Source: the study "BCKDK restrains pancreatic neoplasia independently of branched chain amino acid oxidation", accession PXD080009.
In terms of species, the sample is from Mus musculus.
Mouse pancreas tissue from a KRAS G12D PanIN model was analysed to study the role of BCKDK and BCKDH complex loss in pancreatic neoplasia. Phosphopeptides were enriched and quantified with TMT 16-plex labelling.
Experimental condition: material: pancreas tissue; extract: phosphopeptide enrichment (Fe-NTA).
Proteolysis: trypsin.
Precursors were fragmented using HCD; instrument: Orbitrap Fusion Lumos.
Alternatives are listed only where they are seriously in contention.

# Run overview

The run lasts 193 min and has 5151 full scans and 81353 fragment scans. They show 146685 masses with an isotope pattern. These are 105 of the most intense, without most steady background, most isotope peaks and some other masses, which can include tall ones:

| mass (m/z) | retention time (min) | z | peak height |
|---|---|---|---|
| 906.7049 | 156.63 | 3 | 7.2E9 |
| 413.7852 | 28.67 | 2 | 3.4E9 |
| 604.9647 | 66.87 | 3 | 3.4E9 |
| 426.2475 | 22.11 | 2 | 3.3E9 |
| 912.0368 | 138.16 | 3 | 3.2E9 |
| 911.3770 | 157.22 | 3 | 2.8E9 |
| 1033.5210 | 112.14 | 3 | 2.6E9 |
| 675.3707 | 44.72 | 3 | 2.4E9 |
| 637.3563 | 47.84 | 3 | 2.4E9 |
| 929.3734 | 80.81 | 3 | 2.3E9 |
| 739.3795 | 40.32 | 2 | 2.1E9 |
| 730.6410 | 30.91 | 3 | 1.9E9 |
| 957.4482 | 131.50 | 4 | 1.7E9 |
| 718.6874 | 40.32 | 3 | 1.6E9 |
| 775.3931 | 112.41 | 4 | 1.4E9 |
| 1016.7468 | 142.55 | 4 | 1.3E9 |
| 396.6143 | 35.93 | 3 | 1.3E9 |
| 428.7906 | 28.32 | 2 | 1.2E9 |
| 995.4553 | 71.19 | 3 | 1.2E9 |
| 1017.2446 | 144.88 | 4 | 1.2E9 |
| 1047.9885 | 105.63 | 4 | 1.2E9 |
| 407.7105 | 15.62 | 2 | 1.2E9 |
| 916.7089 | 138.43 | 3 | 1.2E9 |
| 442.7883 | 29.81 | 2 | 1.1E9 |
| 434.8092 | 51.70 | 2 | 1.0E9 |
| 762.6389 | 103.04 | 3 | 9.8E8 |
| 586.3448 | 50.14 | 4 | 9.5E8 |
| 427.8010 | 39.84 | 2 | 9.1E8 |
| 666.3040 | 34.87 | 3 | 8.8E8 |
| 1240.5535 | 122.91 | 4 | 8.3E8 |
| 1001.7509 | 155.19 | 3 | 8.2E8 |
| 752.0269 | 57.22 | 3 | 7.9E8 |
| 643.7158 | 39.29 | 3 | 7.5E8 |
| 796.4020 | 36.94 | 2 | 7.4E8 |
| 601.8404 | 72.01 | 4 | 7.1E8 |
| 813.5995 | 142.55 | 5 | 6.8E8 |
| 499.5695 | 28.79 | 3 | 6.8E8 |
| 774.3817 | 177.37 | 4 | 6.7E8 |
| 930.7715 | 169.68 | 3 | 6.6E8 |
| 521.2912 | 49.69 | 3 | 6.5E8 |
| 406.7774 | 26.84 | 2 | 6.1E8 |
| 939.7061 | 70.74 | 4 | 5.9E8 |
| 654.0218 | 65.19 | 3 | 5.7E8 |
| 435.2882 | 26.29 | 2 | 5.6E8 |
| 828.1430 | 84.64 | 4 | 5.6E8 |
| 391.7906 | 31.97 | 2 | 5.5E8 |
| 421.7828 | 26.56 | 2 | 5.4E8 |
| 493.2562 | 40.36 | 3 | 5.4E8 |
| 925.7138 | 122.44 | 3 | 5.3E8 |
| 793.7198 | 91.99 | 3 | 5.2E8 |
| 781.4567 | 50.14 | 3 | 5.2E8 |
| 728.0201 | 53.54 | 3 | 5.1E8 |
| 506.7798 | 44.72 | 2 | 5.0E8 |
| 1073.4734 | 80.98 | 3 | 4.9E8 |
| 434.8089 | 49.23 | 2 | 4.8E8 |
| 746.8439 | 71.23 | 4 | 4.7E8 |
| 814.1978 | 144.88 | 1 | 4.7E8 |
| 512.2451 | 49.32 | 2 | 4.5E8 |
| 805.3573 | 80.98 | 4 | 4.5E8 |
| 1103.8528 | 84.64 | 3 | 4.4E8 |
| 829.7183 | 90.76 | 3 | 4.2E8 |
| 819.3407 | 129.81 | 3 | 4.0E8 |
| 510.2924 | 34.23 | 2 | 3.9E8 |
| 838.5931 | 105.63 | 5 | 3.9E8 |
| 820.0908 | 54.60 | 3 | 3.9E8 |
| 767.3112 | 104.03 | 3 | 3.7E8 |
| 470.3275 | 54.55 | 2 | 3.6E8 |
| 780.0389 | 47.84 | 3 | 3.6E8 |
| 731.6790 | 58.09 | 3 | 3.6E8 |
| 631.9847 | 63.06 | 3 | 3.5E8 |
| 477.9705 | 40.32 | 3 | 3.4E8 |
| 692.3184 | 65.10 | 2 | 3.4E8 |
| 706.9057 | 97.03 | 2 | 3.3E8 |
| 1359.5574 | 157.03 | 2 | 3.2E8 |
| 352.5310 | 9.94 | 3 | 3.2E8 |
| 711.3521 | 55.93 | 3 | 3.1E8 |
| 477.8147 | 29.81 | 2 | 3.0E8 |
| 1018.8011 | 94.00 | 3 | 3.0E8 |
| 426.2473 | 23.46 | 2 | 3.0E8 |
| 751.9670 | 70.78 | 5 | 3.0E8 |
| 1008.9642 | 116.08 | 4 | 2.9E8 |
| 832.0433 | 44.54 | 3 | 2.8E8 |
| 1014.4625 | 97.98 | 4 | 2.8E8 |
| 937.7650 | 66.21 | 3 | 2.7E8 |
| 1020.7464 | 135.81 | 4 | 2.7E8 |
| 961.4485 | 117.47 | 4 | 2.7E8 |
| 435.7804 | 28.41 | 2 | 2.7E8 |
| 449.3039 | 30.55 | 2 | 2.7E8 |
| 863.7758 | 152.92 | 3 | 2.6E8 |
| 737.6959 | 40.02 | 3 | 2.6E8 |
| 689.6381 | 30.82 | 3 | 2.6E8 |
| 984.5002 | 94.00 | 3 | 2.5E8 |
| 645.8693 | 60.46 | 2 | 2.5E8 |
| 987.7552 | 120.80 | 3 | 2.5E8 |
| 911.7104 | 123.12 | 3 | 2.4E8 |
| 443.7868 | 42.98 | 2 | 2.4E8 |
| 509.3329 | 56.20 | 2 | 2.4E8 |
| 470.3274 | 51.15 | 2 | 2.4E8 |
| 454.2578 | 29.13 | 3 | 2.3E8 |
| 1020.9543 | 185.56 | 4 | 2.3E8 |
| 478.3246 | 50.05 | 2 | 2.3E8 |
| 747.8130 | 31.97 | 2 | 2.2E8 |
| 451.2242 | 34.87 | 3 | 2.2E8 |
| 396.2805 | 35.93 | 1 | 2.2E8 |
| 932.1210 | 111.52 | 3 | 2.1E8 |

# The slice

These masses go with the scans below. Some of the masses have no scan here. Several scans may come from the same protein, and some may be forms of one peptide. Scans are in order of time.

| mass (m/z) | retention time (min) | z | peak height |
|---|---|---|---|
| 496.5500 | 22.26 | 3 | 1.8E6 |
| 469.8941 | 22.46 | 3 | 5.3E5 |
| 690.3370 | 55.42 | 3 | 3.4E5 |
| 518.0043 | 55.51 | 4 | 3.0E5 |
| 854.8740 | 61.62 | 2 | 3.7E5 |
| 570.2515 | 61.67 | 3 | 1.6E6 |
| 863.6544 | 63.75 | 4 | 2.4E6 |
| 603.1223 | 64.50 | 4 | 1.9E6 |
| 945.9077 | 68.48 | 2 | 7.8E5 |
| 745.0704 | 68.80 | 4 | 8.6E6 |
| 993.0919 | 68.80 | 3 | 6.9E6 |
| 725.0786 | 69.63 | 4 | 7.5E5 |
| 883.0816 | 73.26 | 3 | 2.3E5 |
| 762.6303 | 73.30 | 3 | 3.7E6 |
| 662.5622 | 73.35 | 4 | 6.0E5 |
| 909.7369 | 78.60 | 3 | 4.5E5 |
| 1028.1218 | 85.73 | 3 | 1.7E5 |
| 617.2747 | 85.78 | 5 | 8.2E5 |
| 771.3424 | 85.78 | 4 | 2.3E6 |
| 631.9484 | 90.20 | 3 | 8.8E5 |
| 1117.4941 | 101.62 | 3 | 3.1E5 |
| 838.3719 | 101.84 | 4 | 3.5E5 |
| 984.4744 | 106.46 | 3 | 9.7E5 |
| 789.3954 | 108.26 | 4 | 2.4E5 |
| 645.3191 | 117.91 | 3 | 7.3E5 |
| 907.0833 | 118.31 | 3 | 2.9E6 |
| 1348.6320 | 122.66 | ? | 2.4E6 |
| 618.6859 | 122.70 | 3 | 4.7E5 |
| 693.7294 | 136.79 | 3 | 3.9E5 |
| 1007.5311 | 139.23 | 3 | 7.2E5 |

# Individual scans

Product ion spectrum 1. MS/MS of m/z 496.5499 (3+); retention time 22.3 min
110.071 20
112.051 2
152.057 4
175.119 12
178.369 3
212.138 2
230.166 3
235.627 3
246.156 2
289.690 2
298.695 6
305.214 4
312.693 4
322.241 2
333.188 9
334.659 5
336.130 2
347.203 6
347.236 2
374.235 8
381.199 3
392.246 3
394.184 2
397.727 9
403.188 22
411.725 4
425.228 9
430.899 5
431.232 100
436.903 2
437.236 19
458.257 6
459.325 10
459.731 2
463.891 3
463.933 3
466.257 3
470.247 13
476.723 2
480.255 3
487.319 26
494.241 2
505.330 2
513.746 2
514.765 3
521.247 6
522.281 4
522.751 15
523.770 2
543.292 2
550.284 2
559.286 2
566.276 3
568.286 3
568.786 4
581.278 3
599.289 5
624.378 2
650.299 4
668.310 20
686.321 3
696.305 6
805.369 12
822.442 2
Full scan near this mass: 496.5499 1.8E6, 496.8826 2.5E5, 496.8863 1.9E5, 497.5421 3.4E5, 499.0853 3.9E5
Candidates:
#1 (tmtpro)-S(ph)IHS(ph)EHSAR, probability 99%
From: Protein transport protein Sec16A (Sec16a, E9QAT4)
Annotated peaks:
- 175.119: y1
- 246.156: y2
- 333.188: y3
- 470.247: y4
- 235.627: y4^2
- 599.289: y5
- 581.278: y5-H2O
- 668.310: y6-H3PO4
- 334.659: y6-H3PO4^2
- 805.369: y7-H3PO4
- 403.188: y7-H3PO4^2
- 459.731: y8-H3PO4^2
- 487.319: b2-H3PO4
- 624.378: b3-H3PO4
- 312.693: b3-H3PO4^2
- 463.891: p-H3PO4^3
- 110.071: H immonium
- 305.214: intact tag

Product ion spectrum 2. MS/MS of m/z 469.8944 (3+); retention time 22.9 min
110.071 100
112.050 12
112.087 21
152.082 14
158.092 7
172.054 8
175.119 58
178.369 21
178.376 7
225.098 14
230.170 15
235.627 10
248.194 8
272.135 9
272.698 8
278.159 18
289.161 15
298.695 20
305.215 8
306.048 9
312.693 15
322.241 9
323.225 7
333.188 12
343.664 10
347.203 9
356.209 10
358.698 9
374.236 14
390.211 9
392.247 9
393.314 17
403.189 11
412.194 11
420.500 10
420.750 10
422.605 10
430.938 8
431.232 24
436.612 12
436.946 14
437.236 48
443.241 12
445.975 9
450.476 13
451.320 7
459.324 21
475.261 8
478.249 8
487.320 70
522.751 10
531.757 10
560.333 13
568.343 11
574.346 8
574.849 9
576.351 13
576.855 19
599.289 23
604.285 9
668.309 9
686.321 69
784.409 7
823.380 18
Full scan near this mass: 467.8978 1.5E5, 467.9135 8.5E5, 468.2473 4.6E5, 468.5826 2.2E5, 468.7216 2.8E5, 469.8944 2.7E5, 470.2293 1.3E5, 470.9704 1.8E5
Against scan 1, this peptide measures about 79.97 Da lighter. Recurring here: that scan's y1, y3, y4^2 and y5.
Candidates:
#1 (tmtpro)-S(ph)IHSEHSAR, probability 99%
From: Protein transport protein Sec16A (Sec16a, E9QAT4)
Annotated peaks:
- 175.119: y1
- 333.188: y3
- 235.627: y4^2
- 599.289: y5
- 686.321: y6
- 343.664: y6^2
- 823.380: y7
- 412.194: y7^2
- 158.092: y1-NH3
- 668.309: y6-H2O
- 403.189: y7-H2O^2
- 487.320: b2-H3PO4
- 312.693: b3-H3PO4^2
- 356.209: b4-H3PO4^2
- 437.236: p-H3PO4^3
- 225.098: int. HS
- 110.071: H immonium
- 112.087: R-NH3 immonium
- 305.215: intact tag

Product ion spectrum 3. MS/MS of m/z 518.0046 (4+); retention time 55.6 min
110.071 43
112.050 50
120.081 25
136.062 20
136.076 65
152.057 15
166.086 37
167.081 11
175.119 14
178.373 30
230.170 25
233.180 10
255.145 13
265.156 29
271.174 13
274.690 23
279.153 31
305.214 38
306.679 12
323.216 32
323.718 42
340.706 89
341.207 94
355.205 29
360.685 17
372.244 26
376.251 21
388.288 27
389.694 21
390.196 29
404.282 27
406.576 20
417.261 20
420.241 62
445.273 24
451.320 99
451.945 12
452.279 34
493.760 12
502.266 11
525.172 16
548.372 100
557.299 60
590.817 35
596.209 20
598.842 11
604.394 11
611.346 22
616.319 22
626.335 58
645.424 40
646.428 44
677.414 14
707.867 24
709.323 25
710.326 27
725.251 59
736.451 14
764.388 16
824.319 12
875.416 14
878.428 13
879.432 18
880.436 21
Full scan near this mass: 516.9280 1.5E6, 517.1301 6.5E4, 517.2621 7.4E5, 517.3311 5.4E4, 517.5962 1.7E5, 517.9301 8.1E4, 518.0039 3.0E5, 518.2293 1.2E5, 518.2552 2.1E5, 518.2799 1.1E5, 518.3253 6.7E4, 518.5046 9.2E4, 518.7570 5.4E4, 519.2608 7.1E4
Candidates:
#1 (tmtpro)-DHYAYS(ph)DRPEK(tmtpro), probability 98%
From: Protein transport protein Sec16A (Sec16a, E9QAT4)
Annotated peaks:
- 451.320: y1
- 677.414: y3
- 417.261: y4^2
- 420.241: b1
- 557.299: b2
- 279.153: b2^2
- 360.685: b3^2
- 590.817: y7-H3PO4^2
- 626.335: y8-H3PO4^2
- 707.867: y9-H3PO4^2
- 110.071: H immonium
- 136.076: Y immonium
- 305.214: intact tag

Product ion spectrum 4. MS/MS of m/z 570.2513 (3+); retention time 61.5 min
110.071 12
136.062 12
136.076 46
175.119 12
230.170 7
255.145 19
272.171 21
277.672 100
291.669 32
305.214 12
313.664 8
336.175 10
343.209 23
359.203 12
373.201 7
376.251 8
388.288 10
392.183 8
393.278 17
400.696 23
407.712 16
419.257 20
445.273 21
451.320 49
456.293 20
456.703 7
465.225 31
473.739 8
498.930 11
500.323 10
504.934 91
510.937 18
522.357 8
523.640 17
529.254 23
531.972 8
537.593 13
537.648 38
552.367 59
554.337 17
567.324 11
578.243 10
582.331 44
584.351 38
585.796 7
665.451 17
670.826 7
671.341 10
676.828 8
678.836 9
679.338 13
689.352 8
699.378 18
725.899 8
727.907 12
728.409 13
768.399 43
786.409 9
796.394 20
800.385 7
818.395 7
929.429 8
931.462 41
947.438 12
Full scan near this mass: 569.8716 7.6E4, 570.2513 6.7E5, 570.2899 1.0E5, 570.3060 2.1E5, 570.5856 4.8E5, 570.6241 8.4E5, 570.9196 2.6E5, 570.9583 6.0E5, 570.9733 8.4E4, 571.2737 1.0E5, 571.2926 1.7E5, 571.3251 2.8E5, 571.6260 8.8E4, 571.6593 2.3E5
Candidates:
#1 (tmtpro)-AS(ph)HYS(ph)DQLAPR, probability 99%
From: Protein transport protein Sec16A (Sec16a, E9QAT4)
Annotated peaks:
- 175.119: y1
- 272.171: y2
- 343.209: y3
- 456.293: y4
- 584.351: y5
- 699.378: y6
- 376.251: b1
- 255.145: y2-NH3
- 567.324: y5-NH3
- 768.399: y7-H3PO4
- 931.462: y8-H3PO4
- 445.273: b2-H3PO4
- 582.331: b3-H3PO4
- 291.669: b3-H3PO4^2
- 373.201: b4-H3PO4^2
- 456.703: b5-H3PO4^2
- 578.243: b7-H3PO4^2
- 537.593: p-H3PO4^3
- 110.071: H immonium
- 136.076: Y immonium
- 305.214: intact tag

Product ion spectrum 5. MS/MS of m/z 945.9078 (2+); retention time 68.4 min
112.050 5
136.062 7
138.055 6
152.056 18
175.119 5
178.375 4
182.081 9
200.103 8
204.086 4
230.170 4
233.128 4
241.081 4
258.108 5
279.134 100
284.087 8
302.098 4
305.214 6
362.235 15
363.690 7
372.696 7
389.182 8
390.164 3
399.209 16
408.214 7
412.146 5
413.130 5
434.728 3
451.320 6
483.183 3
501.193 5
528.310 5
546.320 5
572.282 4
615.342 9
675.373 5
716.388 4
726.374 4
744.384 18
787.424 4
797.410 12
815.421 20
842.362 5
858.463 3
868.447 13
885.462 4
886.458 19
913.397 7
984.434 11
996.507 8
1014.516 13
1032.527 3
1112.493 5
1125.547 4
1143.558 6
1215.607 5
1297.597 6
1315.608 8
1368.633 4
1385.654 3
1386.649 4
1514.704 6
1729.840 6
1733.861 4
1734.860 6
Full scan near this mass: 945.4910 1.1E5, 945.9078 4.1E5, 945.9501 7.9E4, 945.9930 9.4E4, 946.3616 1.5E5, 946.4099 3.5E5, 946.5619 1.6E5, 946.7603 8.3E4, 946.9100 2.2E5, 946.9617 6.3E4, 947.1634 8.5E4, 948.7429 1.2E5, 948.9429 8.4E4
Candidates:
#1 (tmtpro)-GPSS(ph)EAAQEGDAQPY, probability 80%
#2 (tmtpro)-GPS(ph)SEAAQEGDAQPY, probability 20%
Same sequence; the site is what is uncertain.
From: Protein transport protein Sec16A (Sec16a, E9QAT4)
Annotated peaks under the best match:
- 182.081: y1
- 279.134: y2
- 362.235: b1
- 546.320: b3
- 842.362: b5
- 913.397: b6
- 984.434: b7
- 1112.493: b8
- 389.182: y3-H2O
- 390.164: y3-NH3
- 528.310: b3-H2O
- 615.342: b4-H3PO4
- 744.384: b5-H3PO4
- 815.421: b6-H3PO4
- 886.458: b7-H3PO4
- 1014.516: b8-H3PO4
- 1143.558: b9-H3PO4
- 1315.608: b11-H3PO4
- 1386.649: b12-H3PO4
- 1514.704: b13-H3PO4
- 200.103: int. AQ
- 258.108: int. QE
- 284.087: int. EGD-H2O
- 302.098: int. EGD
- 305.214: intact tag

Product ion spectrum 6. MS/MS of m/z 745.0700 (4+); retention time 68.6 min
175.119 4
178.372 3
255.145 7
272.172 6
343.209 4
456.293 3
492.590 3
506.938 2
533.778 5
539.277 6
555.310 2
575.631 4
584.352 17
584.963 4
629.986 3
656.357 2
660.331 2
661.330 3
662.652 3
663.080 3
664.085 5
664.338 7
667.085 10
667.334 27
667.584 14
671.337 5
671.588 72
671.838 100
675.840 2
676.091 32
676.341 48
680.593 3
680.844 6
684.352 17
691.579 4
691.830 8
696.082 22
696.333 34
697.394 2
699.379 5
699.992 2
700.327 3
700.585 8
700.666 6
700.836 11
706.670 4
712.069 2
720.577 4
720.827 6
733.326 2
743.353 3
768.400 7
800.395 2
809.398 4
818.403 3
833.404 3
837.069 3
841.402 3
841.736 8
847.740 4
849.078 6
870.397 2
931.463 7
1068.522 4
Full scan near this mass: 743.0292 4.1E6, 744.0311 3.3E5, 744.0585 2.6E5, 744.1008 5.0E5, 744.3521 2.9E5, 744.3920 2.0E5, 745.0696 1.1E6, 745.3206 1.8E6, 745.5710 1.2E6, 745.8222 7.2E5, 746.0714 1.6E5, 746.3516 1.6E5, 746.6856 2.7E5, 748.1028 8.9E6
Compared with scan 4, this peptide measures about 1268.52 Da heavier. Shared peaks include that scan's y1, y2, y3, y4, y5 and y6.
Candidates:
#1 (tmtpro)-YSEPERPSS(ph)RAS(ph)HYS(ph)DQLAPR, probability 50%
#2 (tmtpro)-YSEPERPS(ph)SRAS(ph)HYS(ph)DQLAPR, probability 35%
#3 (tmtpro)-YSEPERPS(ph)S(ph)RASHYS(ph)DQLAPR, probability 15%
Same sequence; the site is what is uncertain.
From: Protein transport protein Sec16A (Sec16a, E9QAT4)
Annotated peaks under the best match:
- 175.119: y1
- 272.172: y2
- 343.209: y3
- 456.293: y4
- 584.352: y5
- 699.379: y6
- 555.310: b2
- 684.352: b3
- 533.778: b6^2
- 255.145: y2-NH3
- 768.400: y7-H3PO4
- 931.463: y8-H3PO4
- 1068.522: y9-H3PO4
- 660.331: b9-H3PO4^2
- 656.357: a3
- 720.577: p-H3PO4^4
- 720.827: p-H3PO4^4 M+1

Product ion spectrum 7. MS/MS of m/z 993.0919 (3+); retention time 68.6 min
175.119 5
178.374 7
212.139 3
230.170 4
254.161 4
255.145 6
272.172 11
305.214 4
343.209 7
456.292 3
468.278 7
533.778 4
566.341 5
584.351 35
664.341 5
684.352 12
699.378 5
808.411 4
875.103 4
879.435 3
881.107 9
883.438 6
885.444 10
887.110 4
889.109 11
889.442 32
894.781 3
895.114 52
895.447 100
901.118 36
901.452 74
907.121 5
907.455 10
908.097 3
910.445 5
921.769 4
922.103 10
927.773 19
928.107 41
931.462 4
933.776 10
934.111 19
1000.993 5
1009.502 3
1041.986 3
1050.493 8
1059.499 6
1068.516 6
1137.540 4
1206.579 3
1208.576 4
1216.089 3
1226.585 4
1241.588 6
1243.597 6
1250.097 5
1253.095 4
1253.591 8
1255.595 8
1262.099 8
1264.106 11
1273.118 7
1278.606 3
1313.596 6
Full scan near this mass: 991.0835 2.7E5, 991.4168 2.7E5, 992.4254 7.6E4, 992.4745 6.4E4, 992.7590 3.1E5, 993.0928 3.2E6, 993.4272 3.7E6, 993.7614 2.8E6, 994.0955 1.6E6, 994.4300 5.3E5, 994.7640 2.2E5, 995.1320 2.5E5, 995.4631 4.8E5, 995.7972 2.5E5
Compared with scan 4, the neutral mass is about 1268.52 Da heavier. Recurring here: that scan's y1, y2, y3, y4, y5 and y6.
Candidates:
#1 (tmtpro)-YSEPERPS(ph)S(ph)RASHYS(ph)DQLAPR, probability 55%
#2 (tmtpro)-YSEPERPSS(ph)RAS(ph)HYS(ph)DQLAPR, probability 20%
#3 (tmtpro)-YSEPERPS(ph)SRAS(ph)HYS(ph)DQLAPR, probability 15%
Same sequence; the site is what is uncertain.
From: Protein transport protein Sec16A (Sec16a, E9QAT4)
Annotated peaks under the best match:
- 175.119: y1
- 272.172: y2
- 343.209: y3
- 456.292: y4
- 584.351: y5
- 699.378: y6
- 468.278: b1
- 684.352: b3
- 910.445: b5
- 533.778: b6^2
- 254.161: y2-H2O
- 255.145: y2-NH3
- 931.462: y8-H3PO4
- 1068.516: y9-H3PO4
- 1226.585: y11-H3PO4
- 305.214: intact tag

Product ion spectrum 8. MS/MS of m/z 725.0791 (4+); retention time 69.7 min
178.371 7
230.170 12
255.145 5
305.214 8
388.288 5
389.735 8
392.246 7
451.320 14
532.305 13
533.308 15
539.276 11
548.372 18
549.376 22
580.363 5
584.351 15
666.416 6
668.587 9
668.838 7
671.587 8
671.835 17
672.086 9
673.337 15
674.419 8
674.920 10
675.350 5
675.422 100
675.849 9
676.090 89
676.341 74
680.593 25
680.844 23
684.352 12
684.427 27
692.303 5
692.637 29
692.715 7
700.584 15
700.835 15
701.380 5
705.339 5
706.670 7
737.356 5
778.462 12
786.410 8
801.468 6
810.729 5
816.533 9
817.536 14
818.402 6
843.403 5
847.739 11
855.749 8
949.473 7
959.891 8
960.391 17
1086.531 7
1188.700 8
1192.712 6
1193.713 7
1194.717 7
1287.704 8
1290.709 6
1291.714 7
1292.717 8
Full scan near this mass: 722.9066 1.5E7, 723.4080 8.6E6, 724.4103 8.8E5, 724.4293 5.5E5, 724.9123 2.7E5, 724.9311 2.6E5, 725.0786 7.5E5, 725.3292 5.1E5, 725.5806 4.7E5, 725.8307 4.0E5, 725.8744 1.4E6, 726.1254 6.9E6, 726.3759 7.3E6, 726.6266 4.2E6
Candidates:
#1 (tmtpro)-YSEPERPSS(ph)RAS(ph)HYSDQLAPR, probability 30%
#2 (tmtpro)-YSEPERPS(ph)SRAS(ph)HYSDQLAPR, probability 30%
#3 (tmtpro)-YSEPERPS(ph)S(ph)RASHYSDQLAPR, probability 25%
Same sequence; the site is what is uncertain.
From: Protein transport protein Sec16A (Sec16a, E9QAT4)
Annotated peaks under the best match:
- 584.351: y5
- 786.410: y7
- 949.473: y8
- 1086.531: y9
- 684.352: b3
- 255.145: y2-NH3
- 700.584: p-H3PO4^4
- 305.214: intact tag
- 700.835: p-H3PO4^4 M+1

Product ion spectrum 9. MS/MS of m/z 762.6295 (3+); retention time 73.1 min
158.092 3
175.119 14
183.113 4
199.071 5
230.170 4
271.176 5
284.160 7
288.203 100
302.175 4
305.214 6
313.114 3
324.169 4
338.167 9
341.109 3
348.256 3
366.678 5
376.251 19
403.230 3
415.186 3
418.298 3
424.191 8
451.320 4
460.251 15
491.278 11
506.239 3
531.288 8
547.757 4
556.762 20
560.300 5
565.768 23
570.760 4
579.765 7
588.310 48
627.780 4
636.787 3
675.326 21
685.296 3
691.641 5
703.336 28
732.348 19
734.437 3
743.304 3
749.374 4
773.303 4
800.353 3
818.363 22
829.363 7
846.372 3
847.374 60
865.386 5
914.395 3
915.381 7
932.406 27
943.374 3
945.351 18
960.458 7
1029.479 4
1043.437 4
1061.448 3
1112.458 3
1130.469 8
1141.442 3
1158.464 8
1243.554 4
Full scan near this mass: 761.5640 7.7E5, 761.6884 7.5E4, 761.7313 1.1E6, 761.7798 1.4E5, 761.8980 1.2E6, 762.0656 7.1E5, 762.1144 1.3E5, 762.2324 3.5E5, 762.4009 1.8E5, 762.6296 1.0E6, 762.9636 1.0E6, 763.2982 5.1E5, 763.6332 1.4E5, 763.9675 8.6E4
Candidates:
#1 (tmtpro)-ADS(ph)DGDLS(ph)ENDDGAGDLR, probability 99%
From: A-kinase anchor protein 8 (Akap8, Q9DBR0)
Annotated peaks:
- 175.119: y1
- 288.203: y2
- 403.230: y3
- 460.251: y4
- 531.288: y5
- 588.310: y6
- 703.336: y7
- 818.363: y8
- 932.406: y9
- 1061.448: y10
- 376.251: b1
- 491.278: b2
- 773.303: b4
- 945.351: b6
- 158.092: y1-NH3
- 271.176: y2-NH3
- 800.353: y8-H2O
- 914.395: y9-H2O
- 915.381: y9-NH3
- 1043.437: y10-H2O
- 1130.469: y11-H3PO4
- 1243.554: y12-H3PO4
- 560.300: b3-H3PO4
- 675.326: b4-H3PO4
- 732.348: b5-H3PO4
- 847.374: b6-H3PO4
- 960.458: b7-H3PO4
- 348.256: a1
- 305.214: intact tag

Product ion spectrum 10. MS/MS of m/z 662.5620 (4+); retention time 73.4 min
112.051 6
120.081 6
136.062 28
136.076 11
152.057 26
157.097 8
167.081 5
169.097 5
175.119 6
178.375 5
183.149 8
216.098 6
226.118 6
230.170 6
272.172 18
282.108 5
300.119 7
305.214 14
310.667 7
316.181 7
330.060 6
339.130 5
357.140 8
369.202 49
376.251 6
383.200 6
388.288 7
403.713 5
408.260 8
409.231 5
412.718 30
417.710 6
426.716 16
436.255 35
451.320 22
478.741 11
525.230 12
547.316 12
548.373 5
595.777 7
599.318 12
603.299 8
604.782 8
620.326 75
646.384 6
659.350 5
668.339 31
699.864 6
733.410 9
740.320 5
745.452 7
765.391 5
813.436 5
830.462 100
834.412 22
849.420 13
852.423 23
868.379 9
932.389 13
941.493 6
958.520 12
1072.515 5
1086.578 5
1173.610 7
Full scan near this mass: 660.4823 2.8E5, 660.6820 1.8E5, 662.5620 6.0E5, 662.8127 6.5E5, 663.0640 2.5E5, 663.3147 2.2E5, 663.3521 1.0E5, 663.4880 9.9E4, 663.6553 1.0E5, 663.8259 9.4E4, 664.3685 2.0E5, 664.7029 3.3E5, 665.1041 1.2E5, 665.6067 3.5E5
Candidates:
#1 (tmtpro)-MYS(ph)PSPSDGPASQQPLPNHPR, probability 98%
From: Protein transport protein Sec16A (Sec16a, E9QAT4)
Annotated peaks:
- 175.119: y1
- 272.172: y2
- 409.231: y3
- 620.326: y5
- 310.667: y5^2
- 733.410: y6
- 830.462: y7
- 958.520: y8
- 1086.578: y9
- 1173.610: y10
- 699.864: y13^2
- 849.420: y16^2
- 436.255: b1
- 599.318: b2
- 603.299: y5-NH3
- 813.436: y7-NH3
- 941.493: y8-NH3
- 668.339: b3-H3PO4
- 765.391: b4-H3PO4
- 852.423: b5-H3PO4
- 932.389: b5-H2O
- 408.260: a1
- 169.097: int. PA
- 216.098: int. SQ
- 226.118: int. QP
- 282.108: int. PSD-H2O
- 300.119: int. PSD
- 357.140: int. PSDG
- 525.230: int. PSDGPA
- 136.076: Y immonium
- 305.214: intact tag

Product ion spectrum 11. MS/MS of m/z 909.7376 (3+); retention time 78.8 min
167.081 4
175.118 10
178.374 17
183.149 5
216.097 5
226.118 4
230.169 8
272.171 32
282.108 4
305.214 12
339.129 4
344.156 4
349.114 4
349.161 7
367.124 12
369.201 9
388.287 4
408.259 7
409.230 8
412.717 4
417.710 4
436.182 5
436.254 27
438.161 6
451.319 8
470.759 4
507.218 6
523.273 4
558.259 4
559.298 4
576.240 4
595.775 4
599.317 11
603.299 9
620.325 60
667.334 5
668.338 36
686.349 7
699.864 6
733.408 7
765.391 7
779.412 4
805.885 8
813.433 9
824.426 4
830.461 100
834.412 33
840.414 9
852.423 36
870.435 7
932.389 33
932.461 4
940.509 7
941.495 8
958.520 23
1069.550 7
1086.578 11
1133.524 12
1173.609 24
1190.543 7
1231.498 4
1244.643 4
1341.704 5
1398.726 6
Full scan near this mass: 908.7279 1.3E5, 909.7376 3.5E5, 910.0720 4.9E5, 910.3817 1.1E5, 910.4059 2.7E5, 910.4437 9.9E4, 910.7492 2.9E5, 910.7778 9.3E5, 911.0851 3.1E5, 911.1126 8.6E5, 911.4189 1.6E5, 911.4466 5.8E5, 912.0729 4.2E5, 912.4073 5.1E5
Relative to scan 10, this peptide measures about 79.97 Da heavier. Shared peaks include that scan's y3, y5, y6, y7, y8, y9, y10 and y13^2.
Candidates:
#1 (tmtpro)-MYS(ph)PSPS(ph)DGPASQQPLPNHPR, probability 75%
#2 (tmtpro)-MYSPS(ph)PS(ph)DGPASQQPLPNHPR, probability 15%
#3 (tmtpro)-MYS(ph)PS(ph)PSDGPASQQPLPNHPR, probability 5%
Same sequence; the site is what is uncertain.
From: Protein transport protein Sec16A (Sec16a, E9QAT4)
Annotated peaks under the best match:
- 175.118: y1
- 272.171: y2
- 409.230: y3
- 523.273: y4
- 620.325: y5
- 733.408: y6
- 830.461: y7
- 958.520: y8
- 1086.578: y9
- 1173.609: y10
- 1244.643: y11
- 1341.704: y12
- 1398.726: y13
- 699.864: y13^2
- 436.254: b1
- 599.317: b2
- 603.299: y5-NH3
- 813.433: y7-NH3
- 941.495: y8-NH3
- 1069.550: y9-NH3
- 840.414: y16-H3PO4^2
- 932.461: y18-H3PO4^2
- 668.338: b3-H3PO4
- 765.391: b4-H3PO4
- 852.423: b5-H3PO4
- 932.389: b5-H2O
- 1231.498: b8-H3PO4
- 408.259: a1
- 216.097: int. SQ
- 226.118: int. QP
- 344.156: int. SQQ
- 349.161: int. PNH
- 559.298: int. PLPNH
- 305.214: intact tag

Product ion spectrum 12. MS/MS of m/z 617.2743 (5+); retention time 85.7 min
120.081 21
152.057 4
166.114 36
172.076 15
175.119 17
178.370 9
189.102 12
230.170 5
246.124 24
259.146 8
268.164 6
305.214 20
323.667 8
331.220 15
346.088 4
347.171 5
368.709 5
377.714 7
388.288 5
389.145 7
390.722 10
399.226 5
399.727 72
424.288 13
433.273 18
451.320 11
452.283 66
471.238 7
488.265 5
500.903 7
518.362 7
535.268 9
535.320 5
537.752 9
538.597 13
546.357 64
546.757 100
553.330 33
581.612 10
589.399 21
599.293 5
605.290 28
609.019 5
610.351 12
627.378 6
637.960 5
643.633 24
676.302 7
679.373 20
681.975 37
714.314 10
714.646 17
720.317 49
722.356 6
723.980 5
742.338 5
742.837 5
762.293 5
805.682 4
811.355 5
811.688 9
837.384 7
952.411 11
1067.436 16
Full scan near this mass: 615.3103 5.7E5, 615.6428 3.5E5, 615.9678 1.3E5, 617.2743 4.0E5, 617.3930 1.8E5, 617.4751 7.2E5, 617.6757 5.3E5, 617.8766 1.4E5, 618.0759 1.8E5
Candidates:
#1 (tmtpro)-FTGS(ph)FDDDAEIHRDPYGEEADRR, probability 99%
From: Protein transport protein Sec16A (Sec16a, E9QAT4)
Annotated peaks:
- 175.119: y1
- 331.220: y2
- 166.114: y2^2
- 259.146: y4^2
- 323.667: y5^2
- 546.757: y9^2
- 500.903: y12^3
- 538.597: y13^3
- 581.612: y14^3
- 605.290: y15^3
- 643.633: y16^3
- 681.975: y17^3
- 720.317: y18^3
- 452.283: b1
- 553.330: b2
- 610.351: b3
- 537.752: y9-H2O^2
- 742.338: y12-NH3^2
- 535.320: b2-H2O
- 679.373: b4-H3PO4
- 424.288: a1
- 346.088: int. DDD
- 120.081: F immonium
- 305.214: intact tag
- 742.837: y12-NH3^2 M+1

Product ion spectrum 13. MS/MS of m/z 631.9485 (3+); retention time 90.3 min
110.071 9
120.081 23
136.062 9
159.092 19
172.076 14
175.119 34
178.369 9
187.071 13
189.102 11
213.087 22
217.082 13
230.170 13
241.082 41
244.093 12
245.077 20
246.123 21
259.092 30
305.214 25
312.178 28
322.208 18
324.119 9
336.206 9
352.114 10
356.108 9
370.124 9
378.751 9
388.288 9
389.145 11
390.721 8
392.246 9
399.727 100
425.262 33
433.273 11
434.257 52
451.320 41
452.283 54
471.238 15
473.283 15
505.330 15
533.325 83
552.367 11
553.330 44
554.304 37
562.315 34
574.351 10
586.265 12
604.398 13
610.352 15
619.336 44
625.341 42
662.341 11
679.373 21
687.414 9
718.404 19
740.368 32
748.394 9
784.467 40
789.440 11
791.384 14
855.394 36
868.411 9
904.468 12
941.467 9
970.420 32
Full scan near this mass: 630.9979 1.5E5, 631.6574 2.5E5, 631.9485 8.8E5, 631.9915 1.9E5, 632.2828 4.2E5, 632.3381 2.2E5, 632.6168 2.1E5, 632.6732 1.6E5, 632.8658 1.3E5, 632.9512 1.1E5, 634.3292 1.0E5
Compared with scan 12, this peptide measures about 1188.51 Da lighter. Shared peaks include scan 12's b1, b2, b3 and y1.
Candidates:
#1 (tmtpro)-FTGS(ph)FDDDAEIHR, probability 99%
From: Protein transport protein Sec16A (Sec16a, E9QAT4)
Annotated peaks:
- 175.119: y1
- 312.178: y2
- 425.262: y3
- 554.304: y4
- 625.341: y5
- 740.368: y6
- 855.394: y7
- 970.420: y8
- 452.283: b1
- 553.330: b2
- 610.352: b3
- 679.373: b4-H3PO4
- 941.467: b6-H3PO4
- 110.071: H immonium
- 120.081: F immonium
- 305.214: intact tag
Probable co-eluting peptide: (tmtpro)-EQWSNC(cam)PTIGQIR (3+), giving y4 473.283, b2 562.315, y6 687.414, b3 748.394, y7 784.467

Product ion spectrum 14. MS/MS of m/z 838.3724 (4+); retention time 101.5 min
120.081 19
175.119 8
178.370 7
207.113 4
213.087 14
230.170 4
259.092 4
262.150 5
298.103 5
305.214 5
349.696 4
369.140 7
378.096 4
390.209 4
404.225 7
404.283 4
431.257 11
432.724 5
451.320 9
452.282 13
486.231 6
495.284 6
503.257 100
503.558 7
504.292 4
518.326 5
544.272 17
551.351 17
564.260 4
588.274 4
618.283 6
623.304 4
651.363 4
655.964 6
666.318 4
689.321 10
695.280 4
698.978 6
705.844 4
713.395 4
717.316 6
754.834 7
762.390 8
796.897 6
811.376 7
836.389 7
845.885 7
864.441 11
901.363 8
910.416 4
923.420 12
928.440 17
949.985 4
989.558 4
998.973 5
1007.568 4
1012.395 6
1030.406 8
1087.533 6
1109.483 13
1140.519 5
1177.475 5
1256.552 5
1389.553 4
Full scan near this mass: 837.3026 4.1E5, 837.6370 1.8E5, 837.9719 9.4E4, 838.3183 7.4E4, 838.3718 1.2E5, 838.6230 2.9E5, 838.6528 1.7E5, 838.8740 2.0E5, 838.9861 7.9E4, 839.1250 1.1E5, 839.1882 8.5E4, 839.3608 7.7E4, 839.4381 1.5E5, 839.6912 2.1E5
Candidates:
#1 (tmtpro)-GS(ph)PVRHS(ph)PPELSQEEFGESFADPGSSR, probability 99%
From: Protein transport protein Sec16A (Sec16a, E9QAT4)
Annotated peaks:
- 175.119: y1
- 262.150: y2
- 503.257: y5
- 618.283: y6
- 689.321: y7
- 836.389: y8
- 923.420: y9
- 1109.483: y11
- 1256.552: y12
- 754.834: b10^2
- 503.558: b10^3
- 811.376: b11^2
- 655.964: b14^3
- 698.978: b15^3
- 486.231: y5-NH3
- 431.257: b2-H3PO4
- 1087.533: b7-H3PO4
- 544.272: b7-H3PO4^2
- 705.844: b10-H3PO4^2
- 762.390: b11-H3PO4^2
- 845.885: b12-H2O^2
- 910.416: b13-NH3^2
- 998.973: b15-H3PO4^2
- 213.087: int. DP
- 259.092: int. EE
- 120.081: F immonium
- 305.214: intact tag

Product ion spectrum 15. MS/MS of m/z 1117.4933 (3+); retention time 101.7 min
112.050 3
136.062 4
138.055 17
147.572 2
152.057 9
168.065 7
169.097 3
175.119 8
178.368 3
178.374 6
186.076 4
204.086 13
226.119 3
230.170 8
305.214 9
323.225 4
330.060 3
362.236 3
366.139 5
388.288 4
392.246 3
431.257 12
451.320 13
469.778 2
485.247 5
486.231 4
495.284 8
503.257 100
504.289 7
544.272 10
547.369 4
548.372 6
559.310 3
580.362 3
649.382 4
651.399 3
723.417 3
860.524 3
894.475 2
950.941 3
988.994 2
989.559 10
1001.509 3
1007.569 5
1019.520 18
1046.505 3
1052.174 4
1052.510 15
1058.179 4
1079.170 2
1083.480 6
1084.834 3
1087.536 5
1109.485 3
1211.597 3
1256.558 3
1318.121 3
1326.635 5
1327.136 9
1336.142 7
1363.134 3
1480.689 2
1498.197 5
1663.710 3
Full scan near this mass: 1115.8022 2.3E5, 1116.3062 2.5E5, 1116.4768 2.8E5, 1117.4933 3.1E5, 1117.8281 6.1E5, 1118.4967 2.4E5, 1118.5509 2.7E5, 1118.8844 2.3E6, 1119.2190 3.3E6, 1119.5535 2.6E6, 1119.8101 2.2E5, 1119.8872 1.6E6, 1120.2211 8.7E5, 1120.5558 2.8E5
Same neutral mass as scan 14, at another charge and at about the same time. The peaks in common include scan 14's y1, y5, y11 and y12.
Candidates:
#1 (tmtpro)-GS(ph)PVRHS(ph)PPELSQEEFGESFADPGSSR, probability 65%
#2 (tmtpro)-GS(ph)PVRHSPPELS(ph)QEEFGESFADPGSSR, probability 20%
Same sequence; the site is what is uncertain.
From: Protein transport protein Sec16A (Sec16a, E9QAT4)
Annotated peaks under the best match:
- 175.119: y1
- 503.257: y5
- 1109.485: y11
- 1256.558: y12
- 1083.480: y20^2
- 362.236: b1
- 485.247: y5-H2O
- 486.231: y5-NH3
- 431.257: b2-H3PO4
- 392.246: b5-H3PO4^2
- 1087.536: b7-H3PO4
- 544.272: b7-H3PO4^2
- 1318.121: b21-H3PO4^2
- 1084.834: p-H3PO4^3
- 305.214: intact tag

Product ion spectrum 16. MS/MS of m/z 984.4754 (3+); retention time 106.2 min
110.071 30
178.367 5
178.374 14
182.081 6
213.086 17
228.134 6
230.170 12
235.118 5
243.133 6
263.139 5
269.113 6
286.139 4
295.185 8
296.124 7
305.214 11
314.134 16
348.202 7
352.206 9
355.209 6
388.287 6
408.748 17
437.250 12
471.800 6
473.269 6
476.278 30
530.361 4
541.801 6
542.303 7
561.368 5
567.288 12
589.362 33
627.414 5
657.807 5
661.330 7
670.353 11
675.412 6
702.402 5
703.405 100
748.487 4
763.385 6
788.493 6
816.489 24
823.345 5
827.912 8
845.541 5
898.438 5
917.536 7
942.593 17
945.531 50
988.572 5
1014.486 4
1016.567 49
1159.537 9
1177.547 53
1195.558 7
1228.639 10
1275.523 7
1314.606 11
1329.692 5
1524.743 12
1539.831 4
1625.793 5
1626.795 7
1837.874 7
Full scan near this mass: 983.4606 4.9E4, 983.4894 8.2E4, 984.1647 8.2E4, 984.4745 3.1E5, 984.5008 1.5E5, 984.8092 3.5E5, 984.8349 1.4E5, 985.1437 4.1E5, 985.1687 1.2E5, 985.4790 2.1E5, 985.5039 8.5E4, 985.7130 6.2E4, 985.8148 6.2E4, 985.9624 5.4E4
Candidates:
#1 (tmtpro)-GGGLNLEAPDTPLHPTRPDSVSS(ph)SY, probability 35%
#2 (tmtpro)-GGGLNLEAPDTPLHPTRPDSVS(ph)SSY, probability 35%
#3 (tmtpro)-GGGLNLEAPDTPLHPTRPDS(ph)VSSSY, probability 20%
Same sequence; the site is what is uncertain.
From: Protein transport protein Sec16A (Sec16a, E9QAT4)
Annotated peaks under the best match:
- 182.081: y1
- 269.113: y2
- 1275.523: y11
- 476.278: b3
- 589.362: b4
- 703.405: b5
- 816.489: b6
- 945.531: b7
- 1016.567: b8
- 1228.639: b10
- 1329.692: b11
- 1539.831: b13
- 823.345: y8-H3PO4
- 1177.547: y11-H3PO4
- 1314.606: y12-H3PO4
- 657.807: y12-H3PO4^2
- 1524.743: y14-H3PO4
- 1625.793: y15-H3PO4
- 1837.874: y17-H3PO4
- 561.368: a4
- 675.412: a5
- 788.493: a6
- 917.536: a7
- 988.572: a8
- 213.086: int. PD
- 228.134: int. LN
- 235.118: int. HP
- 243.133: int. LE
- 296.124: int. PDT-H2O
- 314.134: int. PDT
- 348.202: int. PLH
- 355.209: int. PTR
- 567.288: int. PTRPD
- 661.330: int. PDTPLH
- 702.402: int. PLHPTR
- 110.071: H immonium
- 305.214: intact tag
- 1626.795: y15-H3PO4 M+1

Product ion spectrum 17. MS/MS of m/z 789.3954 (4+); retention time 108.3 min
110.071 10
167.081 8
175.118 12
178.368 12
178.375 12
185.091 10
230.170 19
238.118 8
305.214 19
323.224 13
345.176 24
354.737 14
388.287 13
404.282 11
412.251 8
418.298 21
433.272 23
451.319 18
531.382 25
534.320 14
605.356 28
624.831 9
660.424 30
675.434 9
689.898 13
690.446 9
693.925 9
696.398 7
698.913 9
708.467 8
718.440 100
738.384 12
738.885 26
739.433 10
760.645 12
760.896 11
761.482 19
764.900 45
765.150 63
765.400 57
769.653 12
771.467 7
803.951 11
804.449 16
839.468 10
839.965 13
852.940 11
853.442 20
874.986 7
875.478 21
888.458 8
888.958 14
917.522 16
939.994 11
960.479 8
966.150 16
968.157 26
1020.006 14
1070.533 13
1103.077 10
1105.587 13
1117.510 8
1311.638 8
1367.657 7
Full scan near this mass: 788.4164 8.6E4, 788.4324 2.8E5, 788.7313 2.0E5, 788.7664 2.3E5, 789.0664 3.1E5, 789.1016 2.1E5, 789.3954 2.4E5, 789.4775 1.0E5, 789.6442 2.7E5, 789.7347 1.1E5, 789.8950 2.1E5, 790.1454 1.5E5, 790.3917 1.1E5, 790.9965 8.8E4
Candidates:
#1 (tmtpro)-LLEEQTC(cam)EAASETRS(ph)IEDK(tmtpro)TR, probability 65%
#2 (tmtpro)-LLEEQTC(cam)EAASET(ph)RSIEDK(tmtpro)TR, probability 25%
#3 (tmtpro)-LLEEQTC(cam)EAAS(ph)ETRSIEDK(tmtpro)TR, probability 5%
Same sequence; the site is what is uncertain.
From: A-kinase anchor protein 8 (Akap8, Q9DBR0)
Annotated peaks under the best match:
- 175.118: y1
- 708.467: y3
- 354.737: y3^2
- 412.251: y4^2
- 418.298: b1
- 531.382: b2
- 660.424: b3
- 917.522: b5
- 696.398: y9-H3PO4^2
- 875.478: y13-H3PO4^2
- 939.994: y14-H3PO4^2
- 1020.006: y15-H3PO4^2
- 1070.533: y16-H3PO4^2
- 764.900: p-H3PO4^4
- 305.214: intact tag
- 765.150: p-H3PO4^4 M+1
- 765.400: p-H3PO4^4 M+2

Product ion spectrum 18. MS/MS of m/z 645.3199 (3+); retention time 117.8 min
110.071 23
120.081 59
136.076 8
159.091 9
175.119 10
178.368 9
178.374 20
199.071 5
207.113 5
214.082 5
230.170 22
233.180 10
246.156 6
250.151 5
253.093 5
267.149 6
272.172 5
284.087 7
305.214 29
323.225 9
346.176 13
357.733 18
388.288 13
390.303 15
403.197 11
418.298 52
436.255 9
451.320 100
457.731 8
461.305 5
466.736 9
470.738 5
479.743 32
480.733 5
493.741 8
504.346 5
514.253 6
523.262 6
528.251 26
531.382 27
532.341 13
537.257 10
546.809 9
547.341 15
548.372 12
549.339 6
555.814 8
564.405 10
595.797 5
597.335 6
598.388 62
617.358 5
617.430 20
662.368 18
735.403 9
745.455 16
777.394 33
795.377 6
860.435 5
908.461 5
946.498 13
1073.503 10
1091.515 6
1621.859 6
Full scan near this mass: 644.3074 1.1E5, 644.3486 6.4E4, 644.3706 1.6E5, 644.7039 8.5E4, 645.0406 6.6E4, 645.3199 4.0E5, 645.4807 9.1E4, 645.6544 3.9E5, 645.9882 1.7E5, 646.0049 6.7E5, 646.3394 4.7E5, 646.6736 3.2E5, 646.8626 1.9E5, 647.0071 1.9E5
Candidates:
#1 (tmtpro)-LEDDTSGS(ph)FFK(tmtpro), probability 60%
#2 (tmtpro)-LEDDT(ph)SGSFFK(tmtpro), probability 20%
#3 (tmtpro)-LEDDTS(ph)GSFFK(tmtpro), probability 15%
Same sequence; the site is what is uncertain.
From: Protein transport protein Sec16A (Sec16a, E9QAT4)
Annotated peaks under the best match:
- 451.320: y1
- 598.388: y2
- 745.455: y3
- 418.298: b1
- 547.341: b2
- 662.368: b3
- 777.394: b4
- 436.255: y5-H3PO4^2
- 860.435: b5-H2O
- 1091.515: b8-H3PO4
- 390.303: a1
- 120.081: F immonium
- 305.214: intact tag

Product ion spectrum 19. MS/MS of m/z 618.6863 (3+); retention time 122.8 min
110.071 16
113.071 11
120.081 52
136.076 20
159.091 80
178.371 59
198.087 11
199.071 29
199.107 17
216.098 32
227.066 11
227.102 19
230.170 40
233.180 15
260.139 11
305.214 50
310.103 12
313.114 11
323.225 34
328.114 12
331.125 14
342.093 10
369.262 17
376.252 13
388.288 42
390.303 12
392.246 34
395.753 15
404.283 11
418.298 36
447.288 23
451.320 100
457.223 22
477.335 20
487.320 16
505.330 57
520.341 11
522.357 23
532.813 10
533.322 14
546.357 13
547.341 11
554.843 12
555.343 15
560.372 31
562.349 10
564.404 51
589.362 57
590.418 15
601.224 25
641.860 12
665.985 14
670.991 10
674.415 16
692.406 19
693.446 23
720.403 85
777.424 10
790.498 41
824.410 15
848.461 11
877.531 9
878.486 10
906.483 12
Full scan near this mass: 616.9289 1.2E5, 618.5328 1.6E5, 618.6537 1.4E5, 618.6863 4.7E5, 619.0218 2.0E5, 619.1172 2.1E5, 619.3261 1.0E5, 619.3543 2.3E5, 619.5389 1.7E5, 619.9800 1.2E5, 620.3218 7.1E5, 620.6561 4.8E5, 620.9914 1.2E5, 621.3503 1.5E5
Candidates:
#1 (tmtpro)-IGNMWASPELK(tmtpro), probability 99%
From: Protein transport protein Sec16A (Sec16a, E9QAT4)
Annotated peaks:
- 451.320: y1
- 564.404: y2
- 693.446: y3
- 790.498: y4
- 395.753: y4^2
- 877.531: y5
- 418.298: b1
- 589.362: b3
- 720.403: b4
- 906.483: b5
- 390.303: a1
- 692.406: a4
- 878.486: a5
- 159.091: W immonium
- 305.214: intact tag

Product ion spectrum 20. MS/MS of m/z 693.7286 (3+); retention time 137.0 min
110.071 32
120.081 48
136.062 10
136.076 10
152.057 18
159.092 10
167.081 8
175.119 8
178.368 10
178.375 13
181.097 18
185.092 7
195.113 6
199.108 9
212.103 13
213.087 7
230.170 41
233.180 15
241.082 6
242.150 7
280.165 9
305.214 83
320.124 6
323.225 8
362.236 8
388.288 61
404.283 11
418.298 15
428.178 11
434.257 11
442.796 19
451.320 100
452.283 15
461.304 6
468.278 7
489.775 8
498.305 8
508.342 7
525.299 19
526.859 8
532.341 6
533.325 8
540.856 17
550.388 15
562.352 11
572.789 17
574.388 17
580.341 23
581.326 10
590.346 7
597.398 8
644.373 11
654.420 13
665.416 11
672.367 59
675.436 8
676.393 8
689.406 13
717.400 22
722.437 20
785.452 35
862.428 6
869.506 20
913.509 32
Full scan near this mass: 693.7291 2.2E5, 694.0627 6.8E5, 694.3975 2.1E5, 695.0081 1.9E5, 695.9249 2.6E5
Candidates:
#1 (tmtpro)-GYFIQPTVFGDVK(tmtpro), probability 99%
From: Aldehyde dehydrogenase, mitochondrial (Aldh2, P47738)
Annotated peaks:
- 451.320: y1
- 550.388: y2
- 665.416: y3
- 722.437: y4
- 869.506: y5
- 362.236: b1
- 525.299: b2
- 672.367: b3
- 785.452: b4
- 913.509: b5
- 644.373: a3
- 320.124: int. FGD
- 120.081: F immonium
- 136.076: Y immonium
- 305.214: intact tag

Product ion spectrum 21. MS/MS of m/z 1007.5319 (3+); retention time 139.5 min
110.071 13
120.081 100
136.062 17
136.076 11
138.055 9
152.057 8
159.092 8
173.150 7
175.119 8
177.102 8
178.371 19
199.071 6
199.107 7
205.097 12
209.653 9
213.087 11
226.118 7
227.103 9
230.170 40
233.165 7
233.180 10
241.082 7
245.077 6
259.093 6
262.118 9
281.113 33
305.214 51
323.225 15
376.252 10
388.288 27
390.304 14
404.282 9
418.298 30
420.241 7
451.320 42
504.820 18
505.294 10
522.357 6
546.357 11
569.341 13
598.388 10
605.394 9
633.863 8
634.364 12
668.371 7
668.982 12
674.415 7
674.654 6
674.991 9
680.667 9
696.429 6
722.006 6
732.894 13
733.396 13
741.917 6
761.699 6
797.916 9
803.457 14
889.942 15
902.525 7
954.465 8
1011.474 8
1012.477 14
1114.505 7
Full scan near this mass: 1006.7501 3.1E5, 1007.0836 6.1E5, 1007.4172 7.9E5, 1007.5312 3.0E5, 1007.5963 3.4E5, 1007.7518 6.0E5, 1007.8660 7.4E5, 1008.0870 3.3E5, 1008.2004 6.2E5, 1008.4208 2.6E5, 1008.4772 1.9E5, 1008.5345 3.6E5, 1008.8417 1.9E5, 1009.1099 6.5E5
Candidates:
#1 (tmtpro)-IQQEVGK(tmtpro)LEDDTS(ph)GSFFK(tmtpro), probability 40%
#2 (tmtpro)-IQQEVGK(tmtpro)LEDDTSGS(ph)FFK(tmtpro), probability 25%
#3 (tmtpro)-IQQEVGK(tmtpro)LEDDT(ph)SGSFFK(tmtpro), probability 25%
Same sequence; the site is what is uncertain.
From: Protein transport protein Sec16A (Sec16a, E9QAT4)
Annotated peaks under the best match:
- 451.320: y1
- 598.388: y2
- 418.298: b1
- 546.357: b2
- 674.415: b3
- 803.457: b4
- 902.525: b5
- 696.429: b7^2
- 390.304: a1
- 120.081: F immonium
- 305.214: intact tag

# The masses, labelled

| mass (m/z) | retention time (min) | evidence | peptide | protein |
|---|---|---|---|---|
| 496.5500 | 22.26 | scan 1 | (tmtpro)-S(ph)IHS(ph)EHSAR | Sec16a |
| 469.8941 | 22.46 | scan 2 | (tmtpro)-S(ph)IHSEHSAR | Sec16a |
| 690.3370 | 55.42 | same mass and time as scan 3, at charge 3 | (tmtpro)-DHYAYS(ph)DRPEK(tmtpro) | Sec16a |
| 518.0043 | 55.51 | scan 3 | (tmtpro)-DHYAYS(ph)DRPEK(tmtpro) | Sec16a |
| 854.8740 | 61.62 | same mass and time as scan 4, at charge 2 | (tmtpro)-AS(ph)HYS(ph)DQLAPR | Sec16a |
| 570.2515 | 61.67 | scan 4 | (tmtpro)-AS(ph)HYS(ph)DQLAPR | Sec16a |
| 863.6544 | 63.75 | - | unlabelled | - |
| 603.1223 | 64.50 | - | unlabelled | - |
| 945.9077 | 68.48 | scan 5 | (tmtpro)-GPSS(ph)EAAQEGDAQPY (site uncertain) | Sec16a |
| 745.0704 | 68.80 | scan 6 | (tmtpro)-YSEPERPSS(ph)RAS(ph)HYS(ph)DQLAPR (site uncertain) | Sec16a |
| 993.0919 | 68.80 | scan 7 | (tmtpro)-YSEPERPS(ph)S(ph)RASHYS(ph)DQLAPR (site uncertain) | Sec16a |
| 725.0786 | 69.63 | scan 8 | (tmtpro)-YSEPERPSS(ph)RAS(ph)HYSDQLAPR (site uncertain) | Sec16a |
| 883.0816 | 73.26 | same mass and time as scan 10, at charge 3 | (tmtpro)-MYS(ph)PSPSDGPASQQPLPNHPR | Sec16a |
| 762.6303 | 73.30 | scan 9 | (tmtpro)-ADS(ph)DGDLS(ph)ENDDGAGDLR | Akap8 |
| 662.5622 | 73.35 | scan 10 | (tmtpro)-MYS(ph)PSPSDGPASQQPLPNHPR | Sec16a |
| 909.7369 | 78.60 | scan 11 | (tmtpro)-MYS(ph)PSPS(ph)DGPASQQPLPNHPR (site uncertain) | Sec16a |
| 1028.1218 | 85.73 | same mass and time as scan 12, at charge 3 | (tmtpro)-FTGS(ph)FDDDAEIHRDPYGEEADRR | Sec16a |
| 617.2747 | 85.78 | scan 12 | (tmtpro)-FTGS(ph)FDDDAEIHRDPYGEEADRR | Sec16a |
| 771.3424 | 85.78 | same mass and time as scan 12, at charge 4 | (tmtpro)-FTGS(ph)FDDDAEIHRDPYGEEADRR | Sec16a |
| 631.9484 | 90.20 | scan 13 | (tmtpro)-FTGS(ph)FDDDAEIHR | Sec16a |
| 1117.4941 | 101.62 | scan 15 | (tmtpro)-GS(ph)PVRHS(ph)PPELSQEEFGESFADPGSSR (site uncertain) | Sec16a |
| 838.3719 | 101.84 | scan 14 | (tmtpro)-GS(ph)PVRHS(ph)PPELSQEEFGESFADPGSSR | Sec16a |
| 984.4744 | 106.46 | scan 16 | (tmtpro)-GGGLNLEAPDTPLHPTRPDSVSS(ph)SY (site uncertain) | Sec16a |
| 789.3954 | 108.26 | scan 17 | (tmtpro)-LLEEQTC(cam)EAASETRS(ph)IEDK(tmtpro)TR (site uncertain) | Akap8 |
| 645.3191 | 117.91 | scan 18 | (tmtpro)-LEDDTSGS(ph)FFK(tmtpro) (site uncertain) | Sec16a |
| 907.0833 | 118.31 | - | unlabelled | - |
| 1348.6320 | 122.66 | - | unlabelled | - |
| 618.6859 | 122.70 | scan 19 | (tmtpro)-IGNMWASPELK(tmtpro) | Sec16a |
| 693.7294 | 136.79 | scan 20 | (tmtpro)-GYFIQPTVFGDVK(tmtpro) | Aldh2 |
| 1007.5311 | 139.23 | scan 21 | (tmtpro)-IQQEVGK(tmtpro)LEDDTS(ph)GSFFK(tmtpro) (site uncertain) | Sec16a |

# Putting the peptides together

- Scans 1, 2, 3, 4, 5, 6, 7, 8, 10, 11, 12, 13, 14, 15, 16, 18, 19 and 21: 13 peptides of Protein transport protein Sec16A (Sec16a, E9QAT4). These scans cover residues 305-315, 419-433, 523-547, 569-586, 1026-1046, 1231-1251, 1318-1328, 1339-1370 and 2052-2078 of its 2357 residues.
- Scans 9 and 17: 2 peptides of A-kinase anchor protein 8 (Akap8, Q9DBR0). These scans cover residues 318-335 and 620-640 of its 687 residues.